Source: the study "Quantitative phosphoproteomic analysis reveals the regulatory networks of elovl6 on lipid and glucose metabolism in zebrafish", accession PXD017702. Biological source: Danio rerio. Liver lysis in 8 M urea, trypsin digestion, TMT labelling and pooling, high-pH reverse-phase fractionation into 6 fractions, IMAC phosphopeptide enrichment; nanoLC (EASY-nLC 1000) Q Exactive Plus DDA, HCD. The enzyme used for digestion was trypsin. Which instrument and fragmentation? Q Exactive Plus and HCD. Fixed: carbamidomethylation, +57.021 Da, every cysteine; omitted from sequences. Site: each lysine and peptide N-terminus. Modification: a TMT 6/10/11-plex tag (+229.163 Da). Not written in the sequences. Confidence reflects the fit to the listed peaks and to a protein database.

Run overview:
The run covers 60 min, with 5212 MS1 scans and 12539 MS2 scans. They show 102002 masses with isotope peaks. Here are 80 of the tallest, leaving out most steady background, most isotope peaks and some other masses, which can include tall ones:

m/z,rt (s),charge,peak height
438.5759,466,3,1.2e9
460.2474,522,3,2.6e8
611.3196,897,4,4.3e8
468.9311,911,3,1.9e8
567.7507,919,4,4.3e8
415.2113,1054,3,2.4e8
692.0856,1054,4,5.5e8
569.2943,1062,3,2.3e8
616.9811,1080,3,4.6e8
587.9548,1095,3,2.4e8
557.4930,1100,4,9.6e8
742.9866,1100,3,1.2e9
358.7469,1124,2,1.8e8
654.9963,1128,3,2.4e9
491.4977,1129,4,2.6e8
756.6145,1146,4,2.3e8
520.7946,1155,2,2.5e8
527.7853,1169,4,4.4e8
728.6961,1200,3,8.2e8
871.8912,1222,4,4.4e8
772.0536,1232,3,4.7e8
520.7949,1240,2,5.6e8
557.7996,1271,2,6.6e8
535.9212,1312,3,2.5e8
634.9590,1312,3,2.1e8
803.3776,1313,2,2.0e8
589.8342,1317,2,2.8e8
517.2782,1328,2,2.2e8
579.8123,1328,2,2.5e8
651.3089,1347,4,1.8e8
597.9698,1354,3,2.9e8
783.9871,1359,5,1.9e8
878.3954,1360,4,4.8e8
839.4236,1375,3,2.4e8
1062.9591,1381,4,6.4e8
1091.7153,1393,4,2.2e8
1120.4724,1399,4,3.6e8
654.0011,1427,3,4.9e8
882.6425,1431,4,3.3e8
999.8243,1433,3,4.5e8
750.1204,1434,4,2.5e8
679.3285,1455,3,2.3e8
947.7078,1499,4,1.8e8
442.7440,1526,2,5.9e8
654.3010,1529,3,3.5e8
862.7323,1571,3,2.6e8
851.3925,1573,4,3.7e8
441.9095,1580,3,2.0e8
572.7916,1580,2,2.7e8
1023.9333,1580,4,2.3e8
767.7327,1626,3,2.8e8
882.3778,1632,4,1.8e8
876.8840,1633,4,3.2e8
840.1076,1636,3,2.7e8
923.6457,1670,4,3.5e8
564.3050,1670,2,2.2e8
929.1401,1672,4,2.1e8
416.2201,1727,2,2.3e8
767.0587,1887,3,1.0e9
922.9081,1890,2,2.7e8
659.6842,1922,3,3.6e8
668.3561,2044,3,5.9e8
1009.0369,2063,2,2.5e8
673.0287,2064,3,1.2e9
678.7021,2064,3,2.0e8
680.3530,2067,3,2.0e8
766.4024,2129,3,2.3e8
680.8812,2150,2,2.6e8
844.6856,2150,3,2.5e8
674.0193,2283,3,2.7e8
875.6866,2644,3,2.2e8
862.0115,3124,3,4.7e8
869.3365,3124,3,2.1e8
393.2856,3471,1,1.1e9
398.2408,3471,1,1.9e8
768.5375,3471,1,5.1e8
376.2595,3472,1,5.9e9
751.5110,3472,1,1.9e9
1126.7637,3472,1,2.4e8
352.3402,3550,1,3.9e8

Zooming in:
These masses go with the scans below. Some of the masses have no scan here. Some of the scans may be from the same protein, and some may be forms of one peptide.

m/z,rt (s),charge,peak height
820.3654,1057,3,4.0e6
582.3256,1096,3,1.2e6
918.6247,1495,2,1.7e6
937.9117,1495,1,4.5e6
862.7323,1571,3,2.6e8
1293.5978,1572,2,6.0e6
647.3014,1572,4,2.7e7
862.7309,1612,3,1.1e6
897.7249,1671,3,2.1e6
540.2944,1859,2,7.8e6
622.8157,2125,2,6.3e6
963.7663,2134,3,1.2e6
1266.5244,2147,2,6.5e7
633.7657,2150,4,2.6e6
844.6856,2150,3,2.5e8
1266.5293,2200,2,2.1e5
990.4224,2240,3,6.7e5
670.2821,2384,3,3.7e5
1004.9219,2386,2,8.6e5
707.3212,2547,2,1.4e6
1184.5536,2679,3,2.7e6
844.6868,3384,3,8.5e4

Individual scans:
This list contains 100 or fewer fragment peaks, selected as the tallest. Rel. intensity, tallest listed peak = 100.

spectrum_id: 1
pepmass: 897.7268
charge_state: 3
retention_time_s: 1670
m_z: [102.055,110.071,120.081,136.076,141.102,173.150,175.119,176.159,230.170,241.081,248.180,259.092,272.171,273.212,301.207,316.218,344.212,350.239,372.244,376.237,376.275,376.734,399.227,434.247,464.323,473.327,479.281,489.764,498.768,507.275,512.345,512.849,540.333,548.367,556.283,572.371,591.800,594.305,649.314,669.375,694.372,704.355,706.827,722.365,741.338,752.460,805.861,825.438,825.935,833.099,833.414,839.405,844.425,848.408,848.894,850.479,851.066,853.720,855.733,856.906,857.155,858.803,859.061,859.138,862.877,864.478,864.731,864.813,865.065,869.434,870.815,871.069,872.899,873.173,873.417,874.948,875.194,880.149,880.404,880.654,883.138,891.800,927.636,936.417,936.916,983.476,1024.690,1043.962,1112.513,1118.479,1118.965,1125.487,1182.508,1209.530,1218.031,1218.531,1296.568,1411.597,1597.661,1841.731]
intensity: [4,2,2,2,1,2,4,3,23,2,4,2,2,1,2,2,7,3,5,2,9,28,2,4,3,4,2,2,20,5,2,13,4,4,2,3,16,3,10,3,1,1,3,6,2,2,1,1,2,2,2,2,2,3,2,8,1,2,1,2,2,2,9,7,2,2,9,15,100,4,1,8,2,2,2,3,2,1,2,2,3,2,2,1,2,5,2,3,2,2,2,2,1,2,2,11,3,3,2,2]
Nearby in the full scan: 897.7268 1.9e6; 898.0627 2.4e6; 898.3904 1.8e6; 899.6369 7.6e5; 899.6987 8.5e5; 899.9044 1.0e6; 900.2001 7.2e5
Assignment: NYSQFNES[Phospho]DDADEDYGRK - firm, 99%
From: Nuclear casein kinase and cyclin-dependent kinase substrate 1 (nucks1a, Q66I37)
Assigned peaks: Imm-E 102.055, Imm-F 120.081, Imm-Y 136.076, whole tag 230.170, a1 316.218, b1 344.212, y1 376.275, y4++ 376.734, y5++ 434.247, a2 479.281, y6-H2O++ 489.764, y6++ 498.768, b2 507.275, y7++ 556.283, y3-NH3 572.371, y8++ 591.800, b3 594.305, y9++ 649.314, a4 694.372, b4-H2O 704.355, y10++ 706.827, b4 722.365, y11-H3PO4++ 741.338, y4 752.460, y12-H3PO4++ 805.861, y13-H3PO4++ 862.877, precursor-H3PO4+++ 865.065, b5 869.434, y14-H3PO4++ 936.417, y14-H3PO4++ isotope 936.916, b6 983.476, y16-H3PO4++ 1043.962, b7 1112.513, y17-H3PO4++ 1125.487, b9-H3PO4 1296.568, b10-H3PO4 1411.597, b12-H3PO4 1597.661, b14-H3PO4 1841.731

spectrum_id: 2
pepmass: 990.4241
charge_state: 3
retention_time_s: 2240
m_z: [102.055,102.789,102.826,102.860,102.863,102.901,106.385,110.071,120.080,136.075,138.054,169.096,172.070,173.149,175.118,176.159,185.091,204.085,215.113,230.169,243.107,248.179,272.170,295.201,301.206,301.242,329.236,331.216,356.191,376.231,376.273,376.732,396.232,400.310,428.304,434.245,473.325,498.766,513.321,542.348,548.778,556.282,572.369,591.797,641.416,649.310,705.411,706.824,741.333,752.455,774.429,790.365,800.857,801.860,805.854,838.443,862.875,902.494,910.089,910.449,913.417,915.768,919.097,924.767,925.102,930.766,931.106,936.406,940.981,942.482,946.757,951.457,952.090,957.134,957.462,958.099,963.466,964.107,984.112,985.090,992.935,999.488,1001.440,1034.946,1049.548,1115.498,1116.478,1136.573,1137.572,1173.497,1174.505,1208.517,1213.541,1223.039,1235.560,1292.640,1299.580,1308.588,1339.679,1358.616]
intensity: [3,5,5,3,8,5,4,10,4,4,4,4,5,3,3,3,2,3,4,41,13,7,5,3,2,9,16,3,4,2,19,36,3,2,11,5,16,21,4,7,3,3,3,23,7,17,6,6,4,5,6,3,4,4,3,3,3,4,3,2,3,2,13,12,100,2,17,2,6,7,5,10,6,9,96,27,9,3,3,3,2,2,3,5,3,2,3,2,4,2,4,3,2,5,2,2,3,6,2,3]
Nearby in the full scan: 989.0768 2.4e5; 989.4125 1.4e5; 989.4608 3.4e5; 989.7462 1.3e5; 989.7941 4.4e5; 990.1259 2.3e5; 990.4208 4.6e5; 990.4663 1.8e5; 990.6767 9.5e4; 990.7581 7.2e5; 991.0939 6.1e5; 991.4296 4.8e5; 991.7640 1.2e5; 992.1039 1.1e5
Compared with scan 1, the neutral mass is about 278.09 Da heavier. Shared peaks include that scan's y4, y4++, y5++, y6++, y7++, y8++, y9++ and y10++.
Assignment: VVNYS[Phospho]QFNES[Phospho]DDADEDYGRK - firm, 99%
From: Nuclear casein kinase and cyclin-dependent kinase substrate 1 (nucks1a, Q66I37)
Assigned peaks: Imm-E 102.055, Imm-F 120.080, Imm-Y 136.075, whole tag 230.169, y3++ 295.201, a1 301.242, b1 329.236, y1 376.273, y4++ 376.732, a2 400.310, b2 428.304, y5++ 434.245, y6++ 498.766, b3 542.348, y7++ 556.282, y3-NH3 572.369, y8++ 591.797, y9++ 649.310, b4 705.411, y10++ 706.824, y11-H3PO4++ 741.333, y4 752.455, b5-H3PO4 774.429, y12-H3PO4++ 805.854, y13-H3PO4++ 862.875, b6-H3PO4 902.494, y14-H3PO4++ 936.406, b7-H3PO4 1049.548, b9-H3PO4 1292.640

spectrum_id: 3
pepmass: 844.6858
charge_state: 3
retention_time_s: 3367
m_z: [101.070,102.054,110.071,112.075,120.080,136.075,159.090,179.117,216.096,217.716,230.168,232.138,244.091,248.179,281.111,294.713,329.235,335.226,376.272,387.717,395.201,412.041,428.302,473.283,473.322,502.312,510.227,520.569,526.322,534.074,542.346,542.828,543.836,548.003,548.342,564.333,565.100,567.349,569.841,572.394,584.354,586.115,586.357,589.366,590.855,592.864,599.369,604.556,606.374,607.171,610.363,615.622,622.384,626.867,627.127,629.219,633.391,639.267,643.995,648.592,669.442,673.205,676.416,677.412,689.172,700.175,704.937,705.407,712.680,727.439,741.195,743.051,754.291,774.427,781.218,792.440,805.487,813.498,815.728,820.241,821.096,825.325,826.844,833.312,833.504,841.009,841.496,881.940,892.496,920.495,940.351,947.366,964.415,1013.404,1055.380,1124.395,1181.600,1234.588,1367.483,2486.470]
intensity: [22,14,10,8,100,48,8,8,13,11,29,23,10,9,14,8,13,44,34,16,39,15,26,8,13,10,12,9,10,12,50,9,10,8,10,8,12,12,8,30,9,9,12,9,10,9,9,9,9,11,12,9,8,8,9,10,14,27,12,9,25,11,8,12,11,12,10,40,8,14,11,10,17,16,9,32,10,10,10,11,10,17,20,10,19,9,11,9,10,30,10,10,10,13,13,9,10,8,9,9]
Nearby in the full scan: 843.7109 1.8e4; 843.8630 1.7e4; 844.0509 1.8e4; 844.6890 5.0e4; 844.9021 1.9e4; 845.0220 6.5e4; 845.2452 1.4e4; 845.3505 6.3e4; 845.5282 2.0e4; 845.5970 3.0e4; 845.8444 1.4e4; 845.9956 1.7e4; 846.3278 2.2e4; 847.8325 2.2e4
Relative to scan 2, the neutral mass is about 437.21 Da lighter. The peaks in common include that scan's b1, b2, b3 and b4.
Assignment: VVNYSQFNES[Phospho]DDADEDYGR - firm, 99%
From: Nuclear casein kinase and cyclin-dependent kinase substrate 1 (nucks1a, Q66I37)
Assigned peaks: Imm-Q 101.070, Imm-E 102.054, Imm-F 120.080, Imm-Y 136.075, whole tag 230.168, y2 232.138, b1 329.235, y3 395.201, b2 428.302, y4 510.227, b3 542.346, y5 639.267, a4 677.412, b4 705.407, y6 754.291, b5-H2O 774.427, b5 792.440, y7 825.325, a6 892.496, b6 920.495, y8 940.351, y9 1055.380, y10-H3PO4 1124.395, b8 1181.600, y12-H3PO4 1367.483

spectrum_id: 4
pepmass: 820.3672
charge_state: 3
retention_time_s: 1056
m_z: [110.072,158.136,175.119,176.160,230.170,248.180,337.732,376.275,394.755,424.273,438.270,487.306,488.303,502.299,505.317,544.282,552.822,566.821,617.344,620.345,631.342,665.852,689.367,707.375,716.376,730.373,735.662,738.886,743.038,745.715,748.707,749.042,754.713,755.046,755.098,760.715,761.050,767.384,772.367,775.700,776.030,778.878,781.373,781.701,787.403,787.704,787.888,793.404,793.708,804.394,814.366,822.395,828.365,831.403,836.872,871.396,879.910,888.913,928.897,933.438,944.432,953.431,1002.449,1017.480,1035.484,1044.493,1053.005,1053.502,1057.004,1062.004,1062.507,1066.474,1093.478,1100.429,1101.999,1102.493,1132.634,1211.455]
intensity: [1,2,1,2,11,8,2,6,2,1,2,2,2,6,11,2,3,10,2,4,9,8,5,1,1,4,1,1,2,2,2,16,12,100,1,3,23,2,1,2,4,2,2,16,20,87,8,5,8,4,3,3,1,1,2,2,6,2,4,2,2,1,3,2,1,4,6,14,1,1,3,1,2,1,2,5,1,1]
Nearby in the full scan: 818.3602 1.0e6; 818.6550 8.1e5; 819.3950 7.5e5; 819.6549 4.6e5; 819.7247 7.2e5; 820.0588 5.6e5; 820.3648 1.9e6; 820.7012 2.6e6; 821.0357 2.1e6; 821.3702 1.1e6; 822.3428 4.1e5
Assignment: SKNSQEES[Phospho]EDS[Phospho]DEK - firm, 99%
From: Nuclear casein kinase and cyclin-dependent kinase substrate 1 (nucks1a, Q66I37)
Assigned peaks: whole tag 230.170, b2++ 337.732, y1 376.275, b3++ 394.755, b4++ 438.270, y2-H2O 487.306, b5++ 502.299, y2 505.317, b6++ 566.821, y3 620.345, b7++ 631.342, b8-H3PO4++ 665.852, y4-H3PO4 689.367, b9-H3PO4++ 730.373, precursor-H3PO4+++ 787.704, b10-H3PO4++ 787.888, y5-H3PO4 804.394, precursor-H2O+++ 814.366, b10-NH3++ 828.365, b10++ 836.872, b12-H3PO4++ 928.897, y6-H3PO4 933.438, y7-H3PO4 1100.429, b6 1132.634

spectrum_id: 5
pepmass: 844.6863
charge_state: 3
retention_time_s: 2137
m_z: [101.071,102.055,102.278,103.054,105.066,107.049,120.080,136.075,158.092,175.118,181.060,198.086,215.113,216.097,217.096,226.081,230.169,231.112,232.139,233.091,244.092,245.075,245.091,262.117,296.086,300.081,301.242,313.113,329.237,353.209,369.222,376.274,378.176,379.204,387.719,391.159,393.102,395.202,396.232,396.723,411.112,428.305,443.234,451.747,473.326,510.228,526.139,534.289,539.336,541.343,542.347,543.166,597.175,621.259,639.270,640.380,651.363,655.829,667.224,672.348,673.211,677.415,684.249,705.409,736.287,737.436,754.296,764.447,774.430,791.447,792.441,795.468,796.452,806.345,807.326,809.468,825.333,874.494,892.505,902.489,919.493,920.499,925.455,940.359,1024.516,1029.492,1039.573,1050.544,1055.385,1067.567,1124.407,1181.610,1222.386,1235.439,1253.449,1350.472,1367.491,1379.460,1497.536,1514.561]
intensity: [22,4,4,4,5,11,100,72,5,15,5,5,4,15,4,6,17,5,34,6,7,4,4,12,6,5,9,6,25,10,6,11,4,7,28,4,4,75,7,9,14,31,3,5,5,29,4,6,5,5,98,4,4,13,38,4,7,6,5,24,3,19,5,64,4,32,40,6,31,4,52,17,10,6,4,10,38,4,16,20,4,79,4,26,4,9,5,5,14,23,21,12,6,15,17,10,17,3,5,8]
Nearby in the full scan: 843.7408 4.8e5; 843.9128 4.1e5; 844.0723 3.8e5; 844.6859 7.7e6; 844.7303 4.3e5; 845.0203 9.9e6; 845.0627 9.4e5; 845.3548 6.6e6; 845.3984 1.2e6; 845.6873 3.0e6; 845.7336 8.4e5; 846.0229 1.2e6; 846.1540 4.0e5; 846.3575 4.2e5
Same precursor as scan 3, but 20 min earlier. Shared peaks include scan 3's y2, y3, y4, y5, y6, y7, y8 and y9.
Assignment: VVNYSQFNES[Phospho]DDADEDYGR - firm, 99%
From: Nuclear casein kinase and cyclin-dependent kinase substrate 1 (nucks1a, Q66I37)
Assigned peaks: Imm-Q 101.071, Imm-E 102.055, Imm-F 120.080, Imm-Y 136.075, y1-NH3 158.092, y1 175.118, internal SQ-H2O 198.086, y2-NH3 215.113, internal SQ 216.097, internal NE-H2O 226.081, whole tag 230.169, y2 232.139, internal NE 244.092, internal DE 245.075, internal FN 262.117, a1 301.242, b1 329.237, y3-NH3 378.176, internal FNE 391.159, y3 395.202, b2 428.305, y4 510.228, b3 542.347, y5-H2O 621.259, y5 639.270, a4 677.415, y12-H3PO4++ 684.249, b4 705.409, y6-H2O 736.287, y6 754.296, a5 764.447, b5-H2O 774.430, b5 792.441, y7-H2O 807.326, y7 825.333, a6 892.505, b6-H2O 902.489, b6 920.499, y8 940.359, a7 1039.573, b7-NH3 1050.544, y9 1055.385, b7 1067.567, y10-H3PO4 1124.407, b8 1181.610, y10 1222.386, y11-H3PO4 1253.449, y12-H3PO4 1367.491, y13-H3PO4 1514.561

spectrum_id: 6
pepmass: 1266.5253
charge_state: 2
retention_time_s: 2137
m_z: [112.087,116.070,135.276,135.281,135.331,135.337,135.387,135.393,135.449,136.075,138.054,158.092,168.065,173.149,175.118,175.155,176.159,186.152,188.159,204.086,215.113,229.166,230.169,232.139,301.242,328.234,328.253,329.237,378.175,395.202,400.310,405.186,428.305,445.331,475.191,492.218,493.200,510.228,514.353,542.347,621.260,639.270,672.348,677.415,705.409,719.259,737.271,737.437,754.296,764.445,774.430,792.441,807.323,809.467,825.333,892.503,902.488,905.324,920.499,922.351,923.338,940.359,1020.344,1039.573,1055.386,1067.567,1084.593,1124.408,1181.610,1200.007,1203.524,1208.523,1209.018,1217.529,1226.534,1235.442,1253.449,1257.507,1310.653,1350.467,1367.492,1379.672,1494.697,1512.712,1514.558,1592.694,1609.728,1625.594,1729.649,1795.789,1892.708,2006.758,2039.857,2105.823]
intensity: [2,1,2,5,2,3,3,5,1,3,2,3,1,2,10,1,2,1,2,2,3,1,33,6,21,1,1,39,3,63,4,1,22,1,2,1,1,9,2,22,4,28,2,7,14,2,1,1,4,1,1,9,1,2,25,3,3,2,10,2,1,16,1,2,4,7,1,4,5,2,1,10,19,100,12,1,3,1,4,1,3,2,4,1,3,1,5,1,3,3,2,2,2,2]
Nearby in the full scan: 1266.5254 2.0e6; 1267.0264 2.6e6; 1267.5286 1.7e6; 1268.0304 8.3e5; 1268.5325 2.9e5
The same neutral mass as scan 3, at another charge, but 20 min earlier. Recurring here: scan 3's y2, y3, y4, y5, y6, y7, y8 and y9.
Assignment: VVNYSQFNES[Phospho]DDADEDYGR - firm, 99%
From: Nuclear casein kinase and cyclin-dependent kinase substrate 1 (nucks1a, Q66I37)
Assigned peaks: Imm-R-NH3 112.087, Imm-Y 136.075, y1-NH3 158.092, y1 175.118, y2-NH3 215.113, whole tag 230.169, y2 232.139, a1 301.242, b1 329.237, y3-NH3 378.175, y3 395.202, a2 400.310, b2 428.305, y4-H2O 492.218, y4-NH3 493.200, y4 510.228, a3 514.353, b3 542.347, y5-H2O 621.260, y5 639.270, a4 677.415, b4 705.409, y6-NH3 737.271, y6 754.296, a5 764.445, b5-H2O 774.430, b5 792.441, y7-H2O 807.323, y7 825.333, a6 892.503, b6-H2O 902.488, b6 920.499, y8-H2O 922.351, y8-NH3 923.338, y8 940.359, a7 1039.573, y9 1055.386, b7 1067.567, y10-H3PO4 1124.408, b8 1181.610, precursor-H3PO4++ 1217.529, y11-H3PO4 1253.449, precursor-H2O++ 1257.507, b9 1310.653, y12-H3PO4 1367.492, b10-H3PO4 1379.672, b11-H3PO4 1494.697, y13-H3PO4 1514.558, b12-H3PO4 1609.728, y15-H3PO4 1729.649, b14-H3PO4 1795.789, y16-H3PO4 1892.708, y17-H3PO4 2006.758, b16-H3PO4 2039.857, y18-H3PO4 2105.823

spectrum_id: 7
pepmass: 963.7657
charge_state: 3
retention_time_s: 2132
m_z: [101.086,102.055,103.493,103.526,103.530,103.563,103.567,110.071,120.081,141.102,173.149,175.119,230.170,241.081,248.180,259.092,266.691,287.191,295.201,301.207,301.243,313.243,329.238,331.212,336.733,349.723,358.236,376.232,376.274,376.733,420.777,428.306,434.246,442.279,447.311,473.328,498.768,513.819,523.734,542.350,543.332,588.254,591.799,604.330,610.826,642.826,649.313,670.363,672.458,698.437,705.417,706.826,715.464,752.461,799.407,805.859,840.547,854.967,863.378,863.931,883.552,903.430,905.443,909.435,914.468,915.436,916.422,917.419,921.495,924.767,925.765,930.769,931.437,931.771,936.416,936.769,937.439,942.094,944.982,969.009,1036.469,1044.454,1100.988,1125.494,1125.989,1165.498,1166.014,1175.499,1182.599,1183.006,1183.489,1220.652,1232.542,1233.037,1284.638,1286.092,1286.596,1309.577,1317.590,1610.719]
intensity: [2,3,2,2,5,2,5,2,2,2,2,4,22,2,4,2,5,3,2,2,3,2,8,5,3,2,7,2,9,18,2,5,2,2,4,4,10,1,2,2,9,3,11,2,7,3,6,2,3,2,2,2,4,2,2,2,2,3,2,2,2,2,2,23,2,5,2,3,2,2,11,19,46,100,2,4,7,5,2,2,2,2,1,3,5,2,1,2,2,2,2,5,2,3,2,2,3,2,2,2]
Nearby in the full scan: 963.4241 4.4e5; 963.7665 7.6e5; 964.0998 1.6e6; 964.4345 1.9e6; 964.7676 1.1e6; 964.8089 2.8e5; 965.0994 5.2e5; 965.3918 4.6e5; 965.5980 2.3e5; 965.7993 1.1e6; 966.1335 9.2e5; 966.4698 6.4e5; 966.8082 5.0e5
Against scan 2, this peptide measures about 79.98 Da lighter. The peaks in common include scan 2's y3++, y4, y4++, y5++, y6++, y8++, y9++ and y10++.
Assignment: VVNYSQFNES[Phospho]DDADEDYGRK - good, 85%
From: Nuclear casein kinase and cyclin-dependent kinase substrate 1 (nucks1a, Q66I37)
Assigned peaks: Imm-E 102.055, Imm-F 120.081, whole tag 230.170, y2++ 266.691, y3++ 295.201, a1 301.243, b1 329.238, y1 376.274, y4++ 376.733, b2 428.306, y5++ 434.246, y6++ 498.768, b3 542.350, y8++ 591.799, y9++ 649.313, b4 705.417, y10++ 706.826, y4 752.461, y12-H3PO4++ 805.859, y14-H3PO4++ 936.416, y17-H3PO4++ 1125.494, y17-H3PO4++ isotope 1125.989, y8 1182.599, y12-H3PO4 1610.719

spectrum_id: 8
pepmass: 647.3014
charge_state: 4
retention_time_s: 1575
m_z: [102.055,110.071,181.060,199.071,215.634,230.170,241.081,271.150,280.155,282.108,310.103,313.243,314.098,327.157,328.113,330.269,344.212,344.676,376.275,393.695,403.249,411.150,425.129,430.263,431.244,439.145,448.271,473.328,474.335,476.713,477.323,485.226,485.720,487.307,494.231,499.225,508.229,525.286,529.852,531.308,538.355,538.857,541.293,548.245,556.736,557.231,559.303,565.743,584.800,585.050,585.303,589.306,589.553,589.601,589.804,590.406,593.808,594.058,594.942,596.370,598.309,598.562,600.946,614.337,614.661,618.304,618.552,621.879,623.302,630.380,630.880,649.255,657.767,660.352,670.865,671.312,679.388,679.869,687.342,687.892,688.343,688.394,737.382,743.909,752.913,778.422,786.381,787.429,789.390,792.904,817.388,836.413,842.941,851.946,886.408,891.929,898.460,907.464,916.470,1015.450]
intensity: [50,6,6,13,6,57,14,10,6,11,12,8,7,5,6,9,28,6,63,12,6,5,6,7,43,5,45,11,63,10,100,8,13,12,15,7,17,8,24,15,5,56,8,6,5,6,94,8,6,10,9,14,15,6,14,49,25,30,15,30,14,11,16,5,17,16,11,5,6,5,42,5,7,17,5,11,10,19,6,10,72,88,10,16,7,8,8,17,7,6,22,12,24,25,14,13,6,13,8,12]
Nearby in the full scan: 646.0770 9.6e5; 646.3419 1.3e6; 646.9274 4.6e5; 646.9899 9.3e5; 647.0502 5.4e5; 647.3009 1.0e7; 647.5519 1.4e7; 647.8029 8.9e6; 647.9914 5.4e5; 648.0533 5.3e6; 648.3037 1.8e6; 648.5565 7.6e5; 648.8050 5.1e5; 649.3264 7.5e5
Assignment: NSQEES[Phospho]EDS[Phospho]DEKLTK - firm, 99%
From: Nuclear casein kinase and cyclin-dependent kinase substrate 1 (nucks1a, Q66I37)
Assigned peaks: Imm-E 102.055, whole tag 230.170, b1 344.212, y1 376.275, a2 403.249, b2 431.244, y4++ 474.335, y2 477.323, internal EK 487.307, y5-H2O++ 529.852, a3 531.308, y5++ 538.857, b3-H2O 541.293, b3 559.303, y3 590.406, y6++ 596.370, y7-H3PO4++ 630.880, a4 660.352, y7-H2O++ 670.865, b4-NH3 671.312, y7++ 679.869, b4 688.343, y8-H3PO4++ 688.394, y8++ 737.382, y9-H3PO4++ 752.913, a5 789.390, y9-H2O++ 792.904, b5 817.388, y10-H3PO4++ 836.413, b6-H3PO4 886.408, b7-H3PO4 1015.450

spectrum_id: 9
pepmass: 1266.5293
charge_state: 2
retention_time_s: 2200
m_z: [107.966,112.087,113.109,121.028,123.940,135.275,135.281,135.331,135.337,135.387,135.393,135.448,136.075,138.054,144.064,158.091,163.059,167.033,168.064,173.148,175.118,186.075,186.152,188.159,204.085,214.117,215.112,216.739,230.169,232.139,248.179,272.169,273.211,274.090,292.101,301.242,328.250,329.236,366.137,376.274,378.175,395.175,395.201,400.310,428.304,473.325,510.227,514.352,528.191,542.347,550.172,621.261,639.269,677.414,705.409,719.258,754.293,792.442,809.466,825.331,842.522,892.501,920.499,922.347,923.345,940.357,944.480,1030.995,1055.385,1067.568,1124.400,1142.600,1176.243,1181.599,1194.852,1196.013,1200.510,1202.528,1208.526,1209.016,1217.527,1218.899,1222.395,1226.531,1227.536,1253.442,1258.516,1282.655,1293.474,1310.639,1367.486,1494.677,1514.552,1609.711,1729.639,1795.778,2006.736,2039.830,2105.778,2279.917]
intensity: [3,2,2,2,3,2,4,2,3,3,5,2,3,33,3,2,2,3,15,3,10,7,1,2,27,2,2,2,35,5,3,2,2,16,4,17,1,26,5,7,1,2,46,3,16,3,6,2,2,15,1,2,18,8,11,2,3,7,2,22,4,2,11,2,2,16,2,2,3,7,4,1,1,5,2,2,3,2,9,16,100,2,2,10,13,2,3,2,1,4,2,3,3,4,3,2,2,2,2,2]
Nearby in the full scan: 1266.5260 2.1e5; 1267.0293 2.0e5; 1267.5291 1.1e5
Same neutral mass as scan 5, at another charge. Recurring here: that scan's y2, y3, y4, y5, y6, y7, y8 and y9.
Assignment: VVNYSQFNES[Phospho]DDADEDYGR - firm, 99%
From: Nuclear casein kinase and cyclin-dependent kinase substrate 1 (nucks1a, Q66I37)
Assigned peaks: Imm-R-NH3 112.087, Imm-Y 136.075, y1-NH3 158.091, y1 175.118, internal VN 214.117, y2-NH3 215.112, whole tag 230.169, y2 232.139, a1 301.242, b1 329.236, y3-NH3 378.175, y3 395.201, a2 400.310, b2 428.304, y4 510.227, a3 514.352, y9++ 528.191, b3 542.347, y5-H2O 621.261, y5 639.269, a4 677.414, b4 705.409, y6 754.293, b5 792.442, y7 825.331, a6 892.501, b6 920.499, y8-H2O 922.347, y8-H2O isotope 923.345, y8 940.357, y9 1055.385, b7 1067.568, y10-H3PO4 1124.400, b8 1181.599, precursor-H3PO4++ 1217.527, y11-H3PO4 1253.442, a9 1282.655, b9 1310.639, y12-H3PO4 1367.486, y13-H3PO4 1514.552, b12-H3PO4 1609.711, y15-H3PO4 1729.639, b14-H3PO4 1795.778, y17-H3PO4 2006.736

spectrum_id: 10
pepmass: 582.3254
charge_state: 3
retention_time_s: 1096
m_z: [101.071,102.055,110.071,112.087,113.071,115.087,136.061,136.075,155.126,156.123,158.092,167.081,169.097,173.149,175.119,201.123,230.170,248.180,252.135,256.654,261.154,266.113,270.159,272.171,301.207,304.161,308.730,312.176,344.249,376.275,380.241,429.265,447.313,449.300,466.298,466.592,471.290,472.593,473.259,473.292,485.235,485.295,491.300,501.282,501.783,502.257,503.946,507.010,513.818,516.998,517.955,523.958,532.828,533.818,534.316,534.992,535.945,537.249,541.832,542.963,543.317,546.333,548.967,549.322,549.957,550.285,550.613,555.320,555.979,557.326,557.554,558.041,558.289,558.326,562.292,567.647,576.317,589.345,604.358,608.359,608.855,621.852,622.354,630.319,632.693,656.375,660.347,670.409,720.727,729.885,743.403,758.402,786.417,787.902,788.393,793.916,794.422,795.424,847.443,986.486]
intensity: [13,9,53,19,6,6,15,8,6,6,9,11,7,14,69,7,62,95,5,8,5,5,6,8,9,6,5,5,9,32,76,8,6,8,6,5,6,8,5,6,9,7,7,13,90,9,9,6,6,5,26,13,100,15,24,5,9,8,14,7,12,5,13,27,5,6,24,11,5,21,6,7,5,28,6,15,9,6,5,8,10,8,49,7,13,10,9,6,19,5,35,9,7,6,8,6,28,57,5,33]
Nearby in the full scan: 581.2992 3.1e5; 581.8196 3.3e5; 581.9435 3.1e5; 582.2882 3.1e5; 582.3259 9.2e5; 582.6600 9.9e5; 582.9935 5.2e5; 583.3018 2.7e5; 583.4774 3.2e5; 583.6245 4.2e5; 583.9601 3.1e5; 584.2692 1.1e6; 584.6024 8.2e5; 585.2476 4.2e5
Assignment: GKDGADIQPTER - firm, 99%
From: Host cell factor 2 (hcfc2, X1WCP5)
Assigned peaks: Imm-Q 101.071, Imm-E 102.055, Imm-R-NH3 112.087, y1-NH3 158.092, y1 175.119, whole tag 230.170, y2 304.161, b3++ 380.241, y4-NH3 485.235, b6++ 501.783, y4 502.257, b7-H2O++ 549.322, b7++ 558.326, precursor-H2O+++ 576.317, b8++ 622.354, y5 630.319, y11++ 729.885, y6 743.403, y9 986.486

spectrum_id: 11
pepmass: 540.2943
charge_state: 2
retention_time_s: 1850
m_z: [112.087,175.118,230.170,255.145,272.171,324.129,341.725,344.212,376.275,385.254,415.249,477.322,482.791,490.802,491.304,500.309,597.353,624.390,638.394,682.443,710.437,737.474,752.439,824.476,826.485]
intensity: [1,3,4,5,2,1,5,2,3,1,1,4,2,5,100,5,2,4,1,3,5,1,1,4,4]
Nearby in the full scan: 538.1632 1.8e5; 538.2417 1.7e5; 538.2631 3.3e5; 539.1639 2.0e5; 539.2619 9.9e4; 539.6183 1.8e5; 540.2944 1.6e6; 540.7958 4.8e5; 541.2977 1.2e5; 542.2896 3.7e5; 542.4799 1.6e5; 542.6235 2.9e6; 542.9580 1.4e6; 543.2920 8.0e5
Assignment: NAIS[Phospho]LPR - good, 95%
From: Cdc42 effector protein 1 (cdc42ep1a, A0A8M2B274)
Assigned peaks: Imm-R-NH3 112.087, y1 175.118, whole tag 230.170, y2-NH3 255.145, y2 272.171, b1 344.212, y3 385.254, b2 415.249, precursor-H3PO4++ 491.304, b4-H3PO4 597.353, y6-H3PO4 638.394, b5-H3PO4 710.437

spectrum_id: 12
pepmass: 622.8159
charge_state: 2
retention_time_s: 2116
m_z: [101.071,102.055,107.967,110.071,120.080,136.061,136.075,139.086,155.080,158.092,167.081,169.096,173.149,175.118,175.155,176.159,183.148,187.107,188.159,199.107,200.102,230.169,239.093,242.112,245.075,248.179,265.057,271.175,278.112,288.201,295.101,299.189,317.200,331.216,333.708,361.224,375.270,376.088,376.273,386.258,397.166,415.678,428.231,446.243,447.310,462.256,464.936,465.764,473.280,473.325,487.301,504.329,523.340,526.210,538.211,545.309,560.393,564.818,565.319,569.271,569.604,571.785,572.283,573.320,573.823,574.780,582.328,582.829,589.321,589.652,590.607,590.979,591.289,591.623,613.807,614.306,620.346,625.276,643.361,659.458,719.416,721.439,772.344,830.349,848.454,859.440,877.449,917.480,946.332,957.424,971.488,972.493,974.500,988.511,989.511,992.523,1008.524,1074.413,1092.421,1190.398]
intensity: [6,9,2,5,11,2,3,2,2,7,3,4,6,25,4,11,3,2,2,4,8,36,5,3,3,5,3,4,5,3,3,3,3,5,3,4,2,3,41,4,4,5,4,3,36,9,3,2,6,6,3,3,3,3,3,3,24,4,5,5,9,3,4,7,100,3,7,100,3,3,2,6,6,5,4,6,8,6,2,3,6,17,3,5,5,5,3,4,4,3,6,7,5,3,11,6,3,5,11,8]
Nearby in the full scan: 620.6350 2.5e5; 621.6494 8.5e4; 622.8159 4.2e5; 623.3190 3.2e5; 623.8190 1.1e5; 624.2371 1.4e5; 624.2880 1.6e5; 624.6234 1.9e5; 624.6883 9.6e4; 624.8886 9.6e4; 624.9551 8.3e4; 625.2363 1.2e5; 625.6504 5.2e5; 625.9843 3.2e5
Assignment: S[Phospho]EVFGQLR - firm, 99%
From: Glucose-6-phosphate 1-dehydrogenase (g6pd, A0A8M2B959)
Assigned peaks: Imm-Q 101.071, Imm-E 102.055, Imm-F 120.080, y1-NH3 158.092, y1 175.118, whole tag 230.169, y2-NH3 271.175, y2 288.201, b1 397.166, b2-H3PO4 428.231, y4 473.280, b2 526.210, precursor-H3PO4++ 573.823, precursor-H2O++ 613.807, y5 620.346, b3 625.276, y6 719.416, b4 772.344, y7 848.454, b6-H3PO4 859.440, b6 957.424

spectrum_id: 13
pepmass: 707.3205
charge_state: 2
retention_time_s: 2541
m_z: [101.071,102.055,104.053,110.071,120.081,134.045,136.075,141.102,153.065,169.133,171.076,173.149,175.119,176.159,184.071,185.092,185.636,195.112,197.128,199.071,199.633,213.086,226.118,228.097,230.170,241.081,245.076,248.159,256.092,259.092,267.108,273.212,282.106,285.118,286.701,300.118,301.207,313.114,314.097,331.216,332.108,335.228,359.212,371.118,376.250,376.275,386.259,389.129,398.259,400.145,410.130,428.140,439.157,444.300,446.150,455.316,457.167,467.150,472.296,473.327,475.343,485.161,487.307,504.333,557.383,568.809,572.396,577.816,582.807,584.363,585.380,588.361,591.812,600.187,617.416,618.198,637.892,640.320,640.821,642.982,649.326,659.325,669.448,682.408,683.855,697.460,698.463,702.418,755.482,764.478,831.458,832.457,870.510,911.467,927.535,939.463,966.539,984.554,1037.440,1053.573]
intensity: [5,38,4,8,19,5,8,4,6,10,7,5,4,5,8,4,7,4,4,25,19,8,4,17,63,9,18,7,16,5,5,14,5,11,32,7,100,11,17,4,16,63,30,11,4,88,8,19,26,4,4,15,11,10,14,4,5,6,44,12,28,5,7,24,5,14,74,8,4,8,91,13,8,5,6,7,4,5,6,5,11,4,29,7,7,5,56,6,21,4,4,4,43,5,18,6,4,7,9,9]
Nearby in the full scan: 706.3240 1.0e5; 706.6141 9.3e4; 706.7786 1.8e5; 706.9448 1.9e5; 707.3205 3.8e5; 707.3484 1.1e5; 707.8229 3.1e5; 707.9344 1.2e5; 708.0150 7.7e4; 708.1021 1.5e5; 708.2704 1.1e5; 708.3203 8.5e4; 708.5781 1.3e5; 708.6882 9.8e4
Assignment: EILLGDGGS[Phospho]ED - firm, 99%
From: Nuclear casein kinase and cyclin-dependent kinase substrate 1 (nucks1a, Q66I37)
Assigned peaks: Imm-E 102.055, y1 134.045, whole tag 230.170, y2-H2O 245.076, a1 331.216, y3-H3PO4 332.108, b1 359.212, y4-H3PO4 389.129, a2 444.300, y5-H3PO4 446.150, b2 472.296, a3 557.383, b3 585.380, y7-H3PO4 618.198, b4 698.463, b5 755.482, b6 870.510, b7 927.535, b8-H2O 966.539, b8 984.554, b9-H3PO4 1053.573

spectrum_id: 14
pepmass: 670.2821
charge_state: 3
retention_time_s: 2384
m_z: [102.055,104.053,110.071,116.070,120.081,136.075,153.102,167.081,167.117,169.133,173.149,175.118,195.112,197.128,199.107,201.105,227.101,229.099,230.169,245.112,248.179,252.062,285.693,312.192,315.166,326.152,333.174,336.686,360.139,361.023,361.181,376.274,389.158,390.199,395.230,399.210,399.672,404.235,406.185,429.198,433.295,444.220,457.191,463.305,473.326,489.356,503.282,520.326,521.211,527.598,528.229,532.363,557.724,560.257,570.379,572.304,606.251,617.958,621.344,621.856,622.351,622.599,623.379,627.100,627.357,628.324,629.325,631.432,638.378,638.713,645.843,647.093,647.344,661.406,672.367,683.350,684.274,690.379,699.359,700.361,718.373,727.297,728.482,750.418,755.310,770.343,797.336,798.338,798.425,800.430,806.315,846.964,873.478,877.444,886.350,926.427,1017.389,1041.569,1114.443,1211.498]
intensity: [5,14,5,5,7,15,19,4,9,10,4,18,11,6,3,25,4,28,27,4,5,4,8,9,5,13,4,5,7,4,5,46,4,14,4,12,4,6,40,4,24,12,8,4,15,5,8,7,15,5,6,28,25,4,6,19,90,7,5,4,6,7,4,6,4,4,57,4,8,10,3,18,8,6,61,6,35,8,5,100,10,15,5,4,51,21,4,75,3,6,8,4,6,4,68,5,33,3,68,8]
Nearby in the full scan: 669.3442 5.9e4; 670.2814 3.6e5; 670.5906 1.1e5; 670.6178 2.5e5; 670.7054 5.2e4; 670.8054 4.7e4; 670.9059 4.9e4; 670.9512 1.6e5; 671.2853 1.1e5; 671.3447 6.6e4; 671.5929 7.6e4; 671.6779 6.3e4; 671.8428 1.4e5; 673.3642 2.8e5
Assignment: CLS[Phospho]GAPPMMAYDCAR - firm, 99%
From: Zgc:92481 (vwa5a, Q66HV5)
Assigned peaks: Imm-M 104.053, Imm-Y 136.075, internal PP-CO 167.117, y1 175.118, internal PP 195.112, internal PM-CO 201.105, internal PM 229.099, whole tag 230.169, internal PPM 326.152, internal PMM 360.139, y3-NH3 389.158, b1 390.199, y3 406.185, internal PPMM 457.191, b2 503.282, y4 521.211, internal PPMMA 528.229, y9++ 557.724, b3-H3PO4 572.304, y10++ 606.251, b4-H3PO4 629.325, y5 684.274, b5-H3PO4 700.361, b4 727.297, y6 755.310, a5 770.343, b5 798.338, y7 886.350, y8 1017.389, y9 1114.443, y10 1211.498

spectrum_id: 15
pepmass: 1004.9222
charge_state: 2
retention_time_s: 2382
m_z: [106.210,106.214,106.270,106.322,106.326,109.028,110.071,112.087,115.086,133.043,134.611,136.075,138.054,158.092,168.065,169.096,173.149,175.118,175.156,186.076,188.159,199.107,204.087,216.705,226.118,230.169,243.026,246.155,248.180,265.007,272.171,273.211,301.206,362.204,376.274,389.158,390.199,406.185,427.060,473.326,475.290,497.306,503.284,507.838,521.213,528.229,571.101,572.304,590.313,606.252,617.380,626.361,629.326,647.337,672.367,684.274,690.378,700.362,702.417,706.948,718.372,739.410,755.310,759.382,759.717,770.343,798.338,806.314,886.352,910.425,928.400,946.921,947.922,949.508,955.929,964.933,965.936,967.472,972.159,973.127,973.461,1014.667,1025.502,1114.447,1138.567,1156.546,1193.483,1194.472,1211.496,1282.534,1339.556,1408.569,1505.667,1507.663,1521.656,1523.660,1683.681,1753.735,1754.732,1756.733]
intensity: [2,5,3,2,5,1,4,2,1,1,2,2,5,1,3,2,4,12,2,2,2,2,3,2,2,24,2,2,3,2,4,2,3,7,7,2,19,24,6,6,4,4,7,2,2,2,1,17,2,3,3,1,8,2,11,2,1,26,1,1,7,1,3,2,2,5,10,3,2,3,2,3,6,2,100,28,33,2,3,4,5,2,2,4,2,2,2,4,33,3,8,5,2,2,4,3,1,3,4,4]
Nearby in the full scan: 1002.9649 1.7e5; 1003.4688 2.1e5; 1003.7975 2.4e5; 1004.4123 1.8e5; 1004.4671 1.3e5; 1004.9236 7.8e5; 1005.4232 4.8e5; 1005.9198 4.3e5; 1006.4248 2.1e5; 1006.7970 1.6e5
Same neutral mass as scan 14, at another charge and at about the same time. The peaks in common include that scan's y3, y4, y5, y6, y7, y9, y10 and y10++.
Assignment: CLS[Phospho]GAPPMMAYDCAR - firm, 99%
From: Zgc:92481 (vwa5a, Q66HV5)
Assigned peaks: Imm-R-NH3 112.087, Imm-C(cam) 133.043, Imm-Y 136.075, y1-NH3 158.092, internal AP 169.096, y1 175.118, internal GAP 226.118, whole tag 230.169, y2 246.155, a1 362.204, y3-NH3 389.158, b1 390.199, y3 406.185, a2 475.290, b2 503.284, y4 521.213, internal PPMMA 528.229, b3-H3PO4 572.304, y10++ 606.252, b4-H3PO4 629.326, y5 684.274, b5-H3PO4 700.362, y6 755.310, a5 770.343, b5 798.338, y7 886.352, precursor-H3PO4++ 955.929, b8-H3PO4 1025.502, y9 1114.447, b9-H3PO4 1156.546, y10-H2O 1193.483, y10-NH3 1194.472, y10 1211.496, y11 1282.534, y12 1339.556, y13-H3PO4 1408.569, b12-H3PO4 1505.667, y14-H3PO4 1521.656

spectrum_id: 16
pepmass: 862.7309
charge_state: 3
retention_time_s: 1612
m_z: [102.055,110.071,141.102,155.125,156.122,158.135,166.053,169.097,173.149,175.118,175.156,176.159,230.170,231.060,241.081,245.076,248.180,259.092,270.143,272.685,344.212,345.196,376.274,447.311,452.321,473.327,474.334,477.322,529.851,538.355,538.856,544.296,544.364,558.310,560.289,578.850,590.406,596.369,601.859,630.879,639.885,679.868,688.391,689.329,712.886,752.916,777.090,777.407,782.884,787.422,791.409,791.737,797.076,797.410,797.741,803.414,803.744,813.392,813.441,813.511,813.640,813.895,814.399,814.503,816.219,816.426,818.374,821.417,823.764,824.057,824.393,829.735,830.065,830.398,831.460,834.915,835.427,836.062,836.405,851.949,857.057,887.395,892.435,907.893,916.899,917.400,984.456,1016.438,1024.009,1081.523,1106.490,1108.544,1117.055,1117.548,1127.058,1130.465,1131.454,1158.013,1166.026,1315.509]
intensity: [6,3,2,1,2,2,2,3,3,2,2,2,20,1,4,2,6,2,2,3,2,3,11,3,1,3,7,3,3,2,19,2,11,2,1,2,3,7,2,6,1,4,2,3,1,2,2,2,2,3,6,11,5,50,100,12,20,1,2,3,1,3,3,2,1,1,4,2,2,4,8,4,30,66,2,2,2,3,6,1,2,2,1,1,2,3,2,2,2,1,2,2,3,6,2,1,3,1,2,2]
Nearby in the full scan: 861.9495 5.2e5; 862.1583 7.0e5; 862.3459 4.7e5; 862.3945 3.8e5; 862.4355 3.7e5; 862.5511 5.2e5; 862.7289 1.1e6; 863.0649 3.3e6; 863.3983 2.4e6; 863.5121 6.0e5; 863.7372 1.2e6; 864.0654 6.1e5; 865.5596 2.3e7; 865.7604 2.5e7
Same neutral mass as scan 8, at another charge. The peaks in common include scan 8's b1, y1, y2, y3, y4++, y5++, y6++ and y7++.
Assignment: NSQEES[Phospho]EDS[Phospho]DEKLTK - fair, 65% or NS[Phospho]QEESEDS[Phospho]DEKLTK - speculative, 30%
From: Nuclear casein kinase and cyclin-dependent kinase substrate 1 (nucks1a, Q66I37)
Assigned peaks (top candidate): Imm-E 102.055, whole tag 230.170, b1 344.212, y1 376.274, y4++ 474.334, y2 477.322, y5-H2O++ 529.851, y5++ 538.856, y3 590.406, y6++ 596.369, y7-H3PO4++ 630.879, y7++ 679.868, y8-H3PO4++ 688.391, y9-H3PO4++ 752.916, precursor-H3PO4+++ 830.065, precursor-H3PO4+++ isotope 830.398, y10-H3PO4++ 836.405, precursor-NH3+++ 857.057

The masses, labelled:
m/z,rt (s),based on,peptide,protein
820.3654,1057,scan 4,SKNSQEES[Phospho]EDS[Phospho]DEK,nucks1a
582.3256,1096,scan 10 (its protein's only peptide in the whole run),GKDGADIQPTER,hcfc2 (rests on one peptide)
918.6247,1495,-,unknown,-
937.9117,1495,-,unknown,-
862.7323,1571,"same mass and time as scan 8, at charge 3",NSQEES[Phospho]EDS[Phospho]DEKLTK,nucks1a
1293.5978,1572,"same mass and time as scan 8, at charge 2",NSQEES[Phospho]EDS[Phospho]DEKLTK,nucks1a
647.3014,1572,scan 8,NSQEES[Phospho]EDS[Phospho]DEKLTK,nucks1a
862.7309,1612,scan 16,NSQEES[Phospho]EDS[Phospho]DEKLTK (site uncertain),nucks1a
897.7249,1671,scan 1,NYSQFNES[Phospho]DDADEDYGRK,nucks1a
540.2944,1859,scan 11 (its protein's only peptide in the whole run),NAIS[Phospho]LPR,cdc42ep1a (rests on one peptide)
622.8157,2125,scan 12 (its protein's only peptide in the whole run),S[Phospho]EVFGQLR,g6pd (rests on one peptide)
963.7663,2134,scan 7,VVNYSQFNES[Phospho]DDADEDYGRK,nucks1a
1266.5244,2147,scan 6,VVNYSQFNES[Phospho]DDADEDYGR,nucks1a
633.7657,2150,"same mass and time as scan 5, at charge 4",VVNYSQFNES[Phospho]DDADEDYGR,nucks1a
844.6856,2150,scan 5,VVNYSQFNES[Phospho]DDADEDYGR,nucks1a
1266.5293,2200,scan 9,VVNYSQFNES[Phospho]DDADEDYGR,nucks1a
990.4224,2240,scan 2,VVNYS[Phospho]QFNES[Phospho]DDADEDYGRK,nucks1a
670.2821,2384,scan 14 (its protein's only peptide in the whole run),CLS[Phospho]GAPPMMAYDCAR,vwa5a (rests on one peptide)
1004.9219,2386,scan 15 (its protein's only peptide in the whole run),CLS[Phospho]GAPPMMAYDCAR,vwa5a (rests on one peptide)
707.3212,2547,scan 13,EILLGDGGS[Phospho]ED,nucks1a
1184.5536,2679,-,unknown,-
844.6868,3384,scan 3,VVNYSQFNES[Phospho]DDADEDYGR,nucks1a

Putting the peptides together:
- Scans 1, 2, 3, 4, 5, 6, 7, 8, 9, 13 and 16: 6 peptides of Nuclear casein kinase and cyclin-dependent kinase substrate 1 (nucks1a, Q66I37). These scans cover residues 10-29, 49-65 and 150-160 of its 305 residues.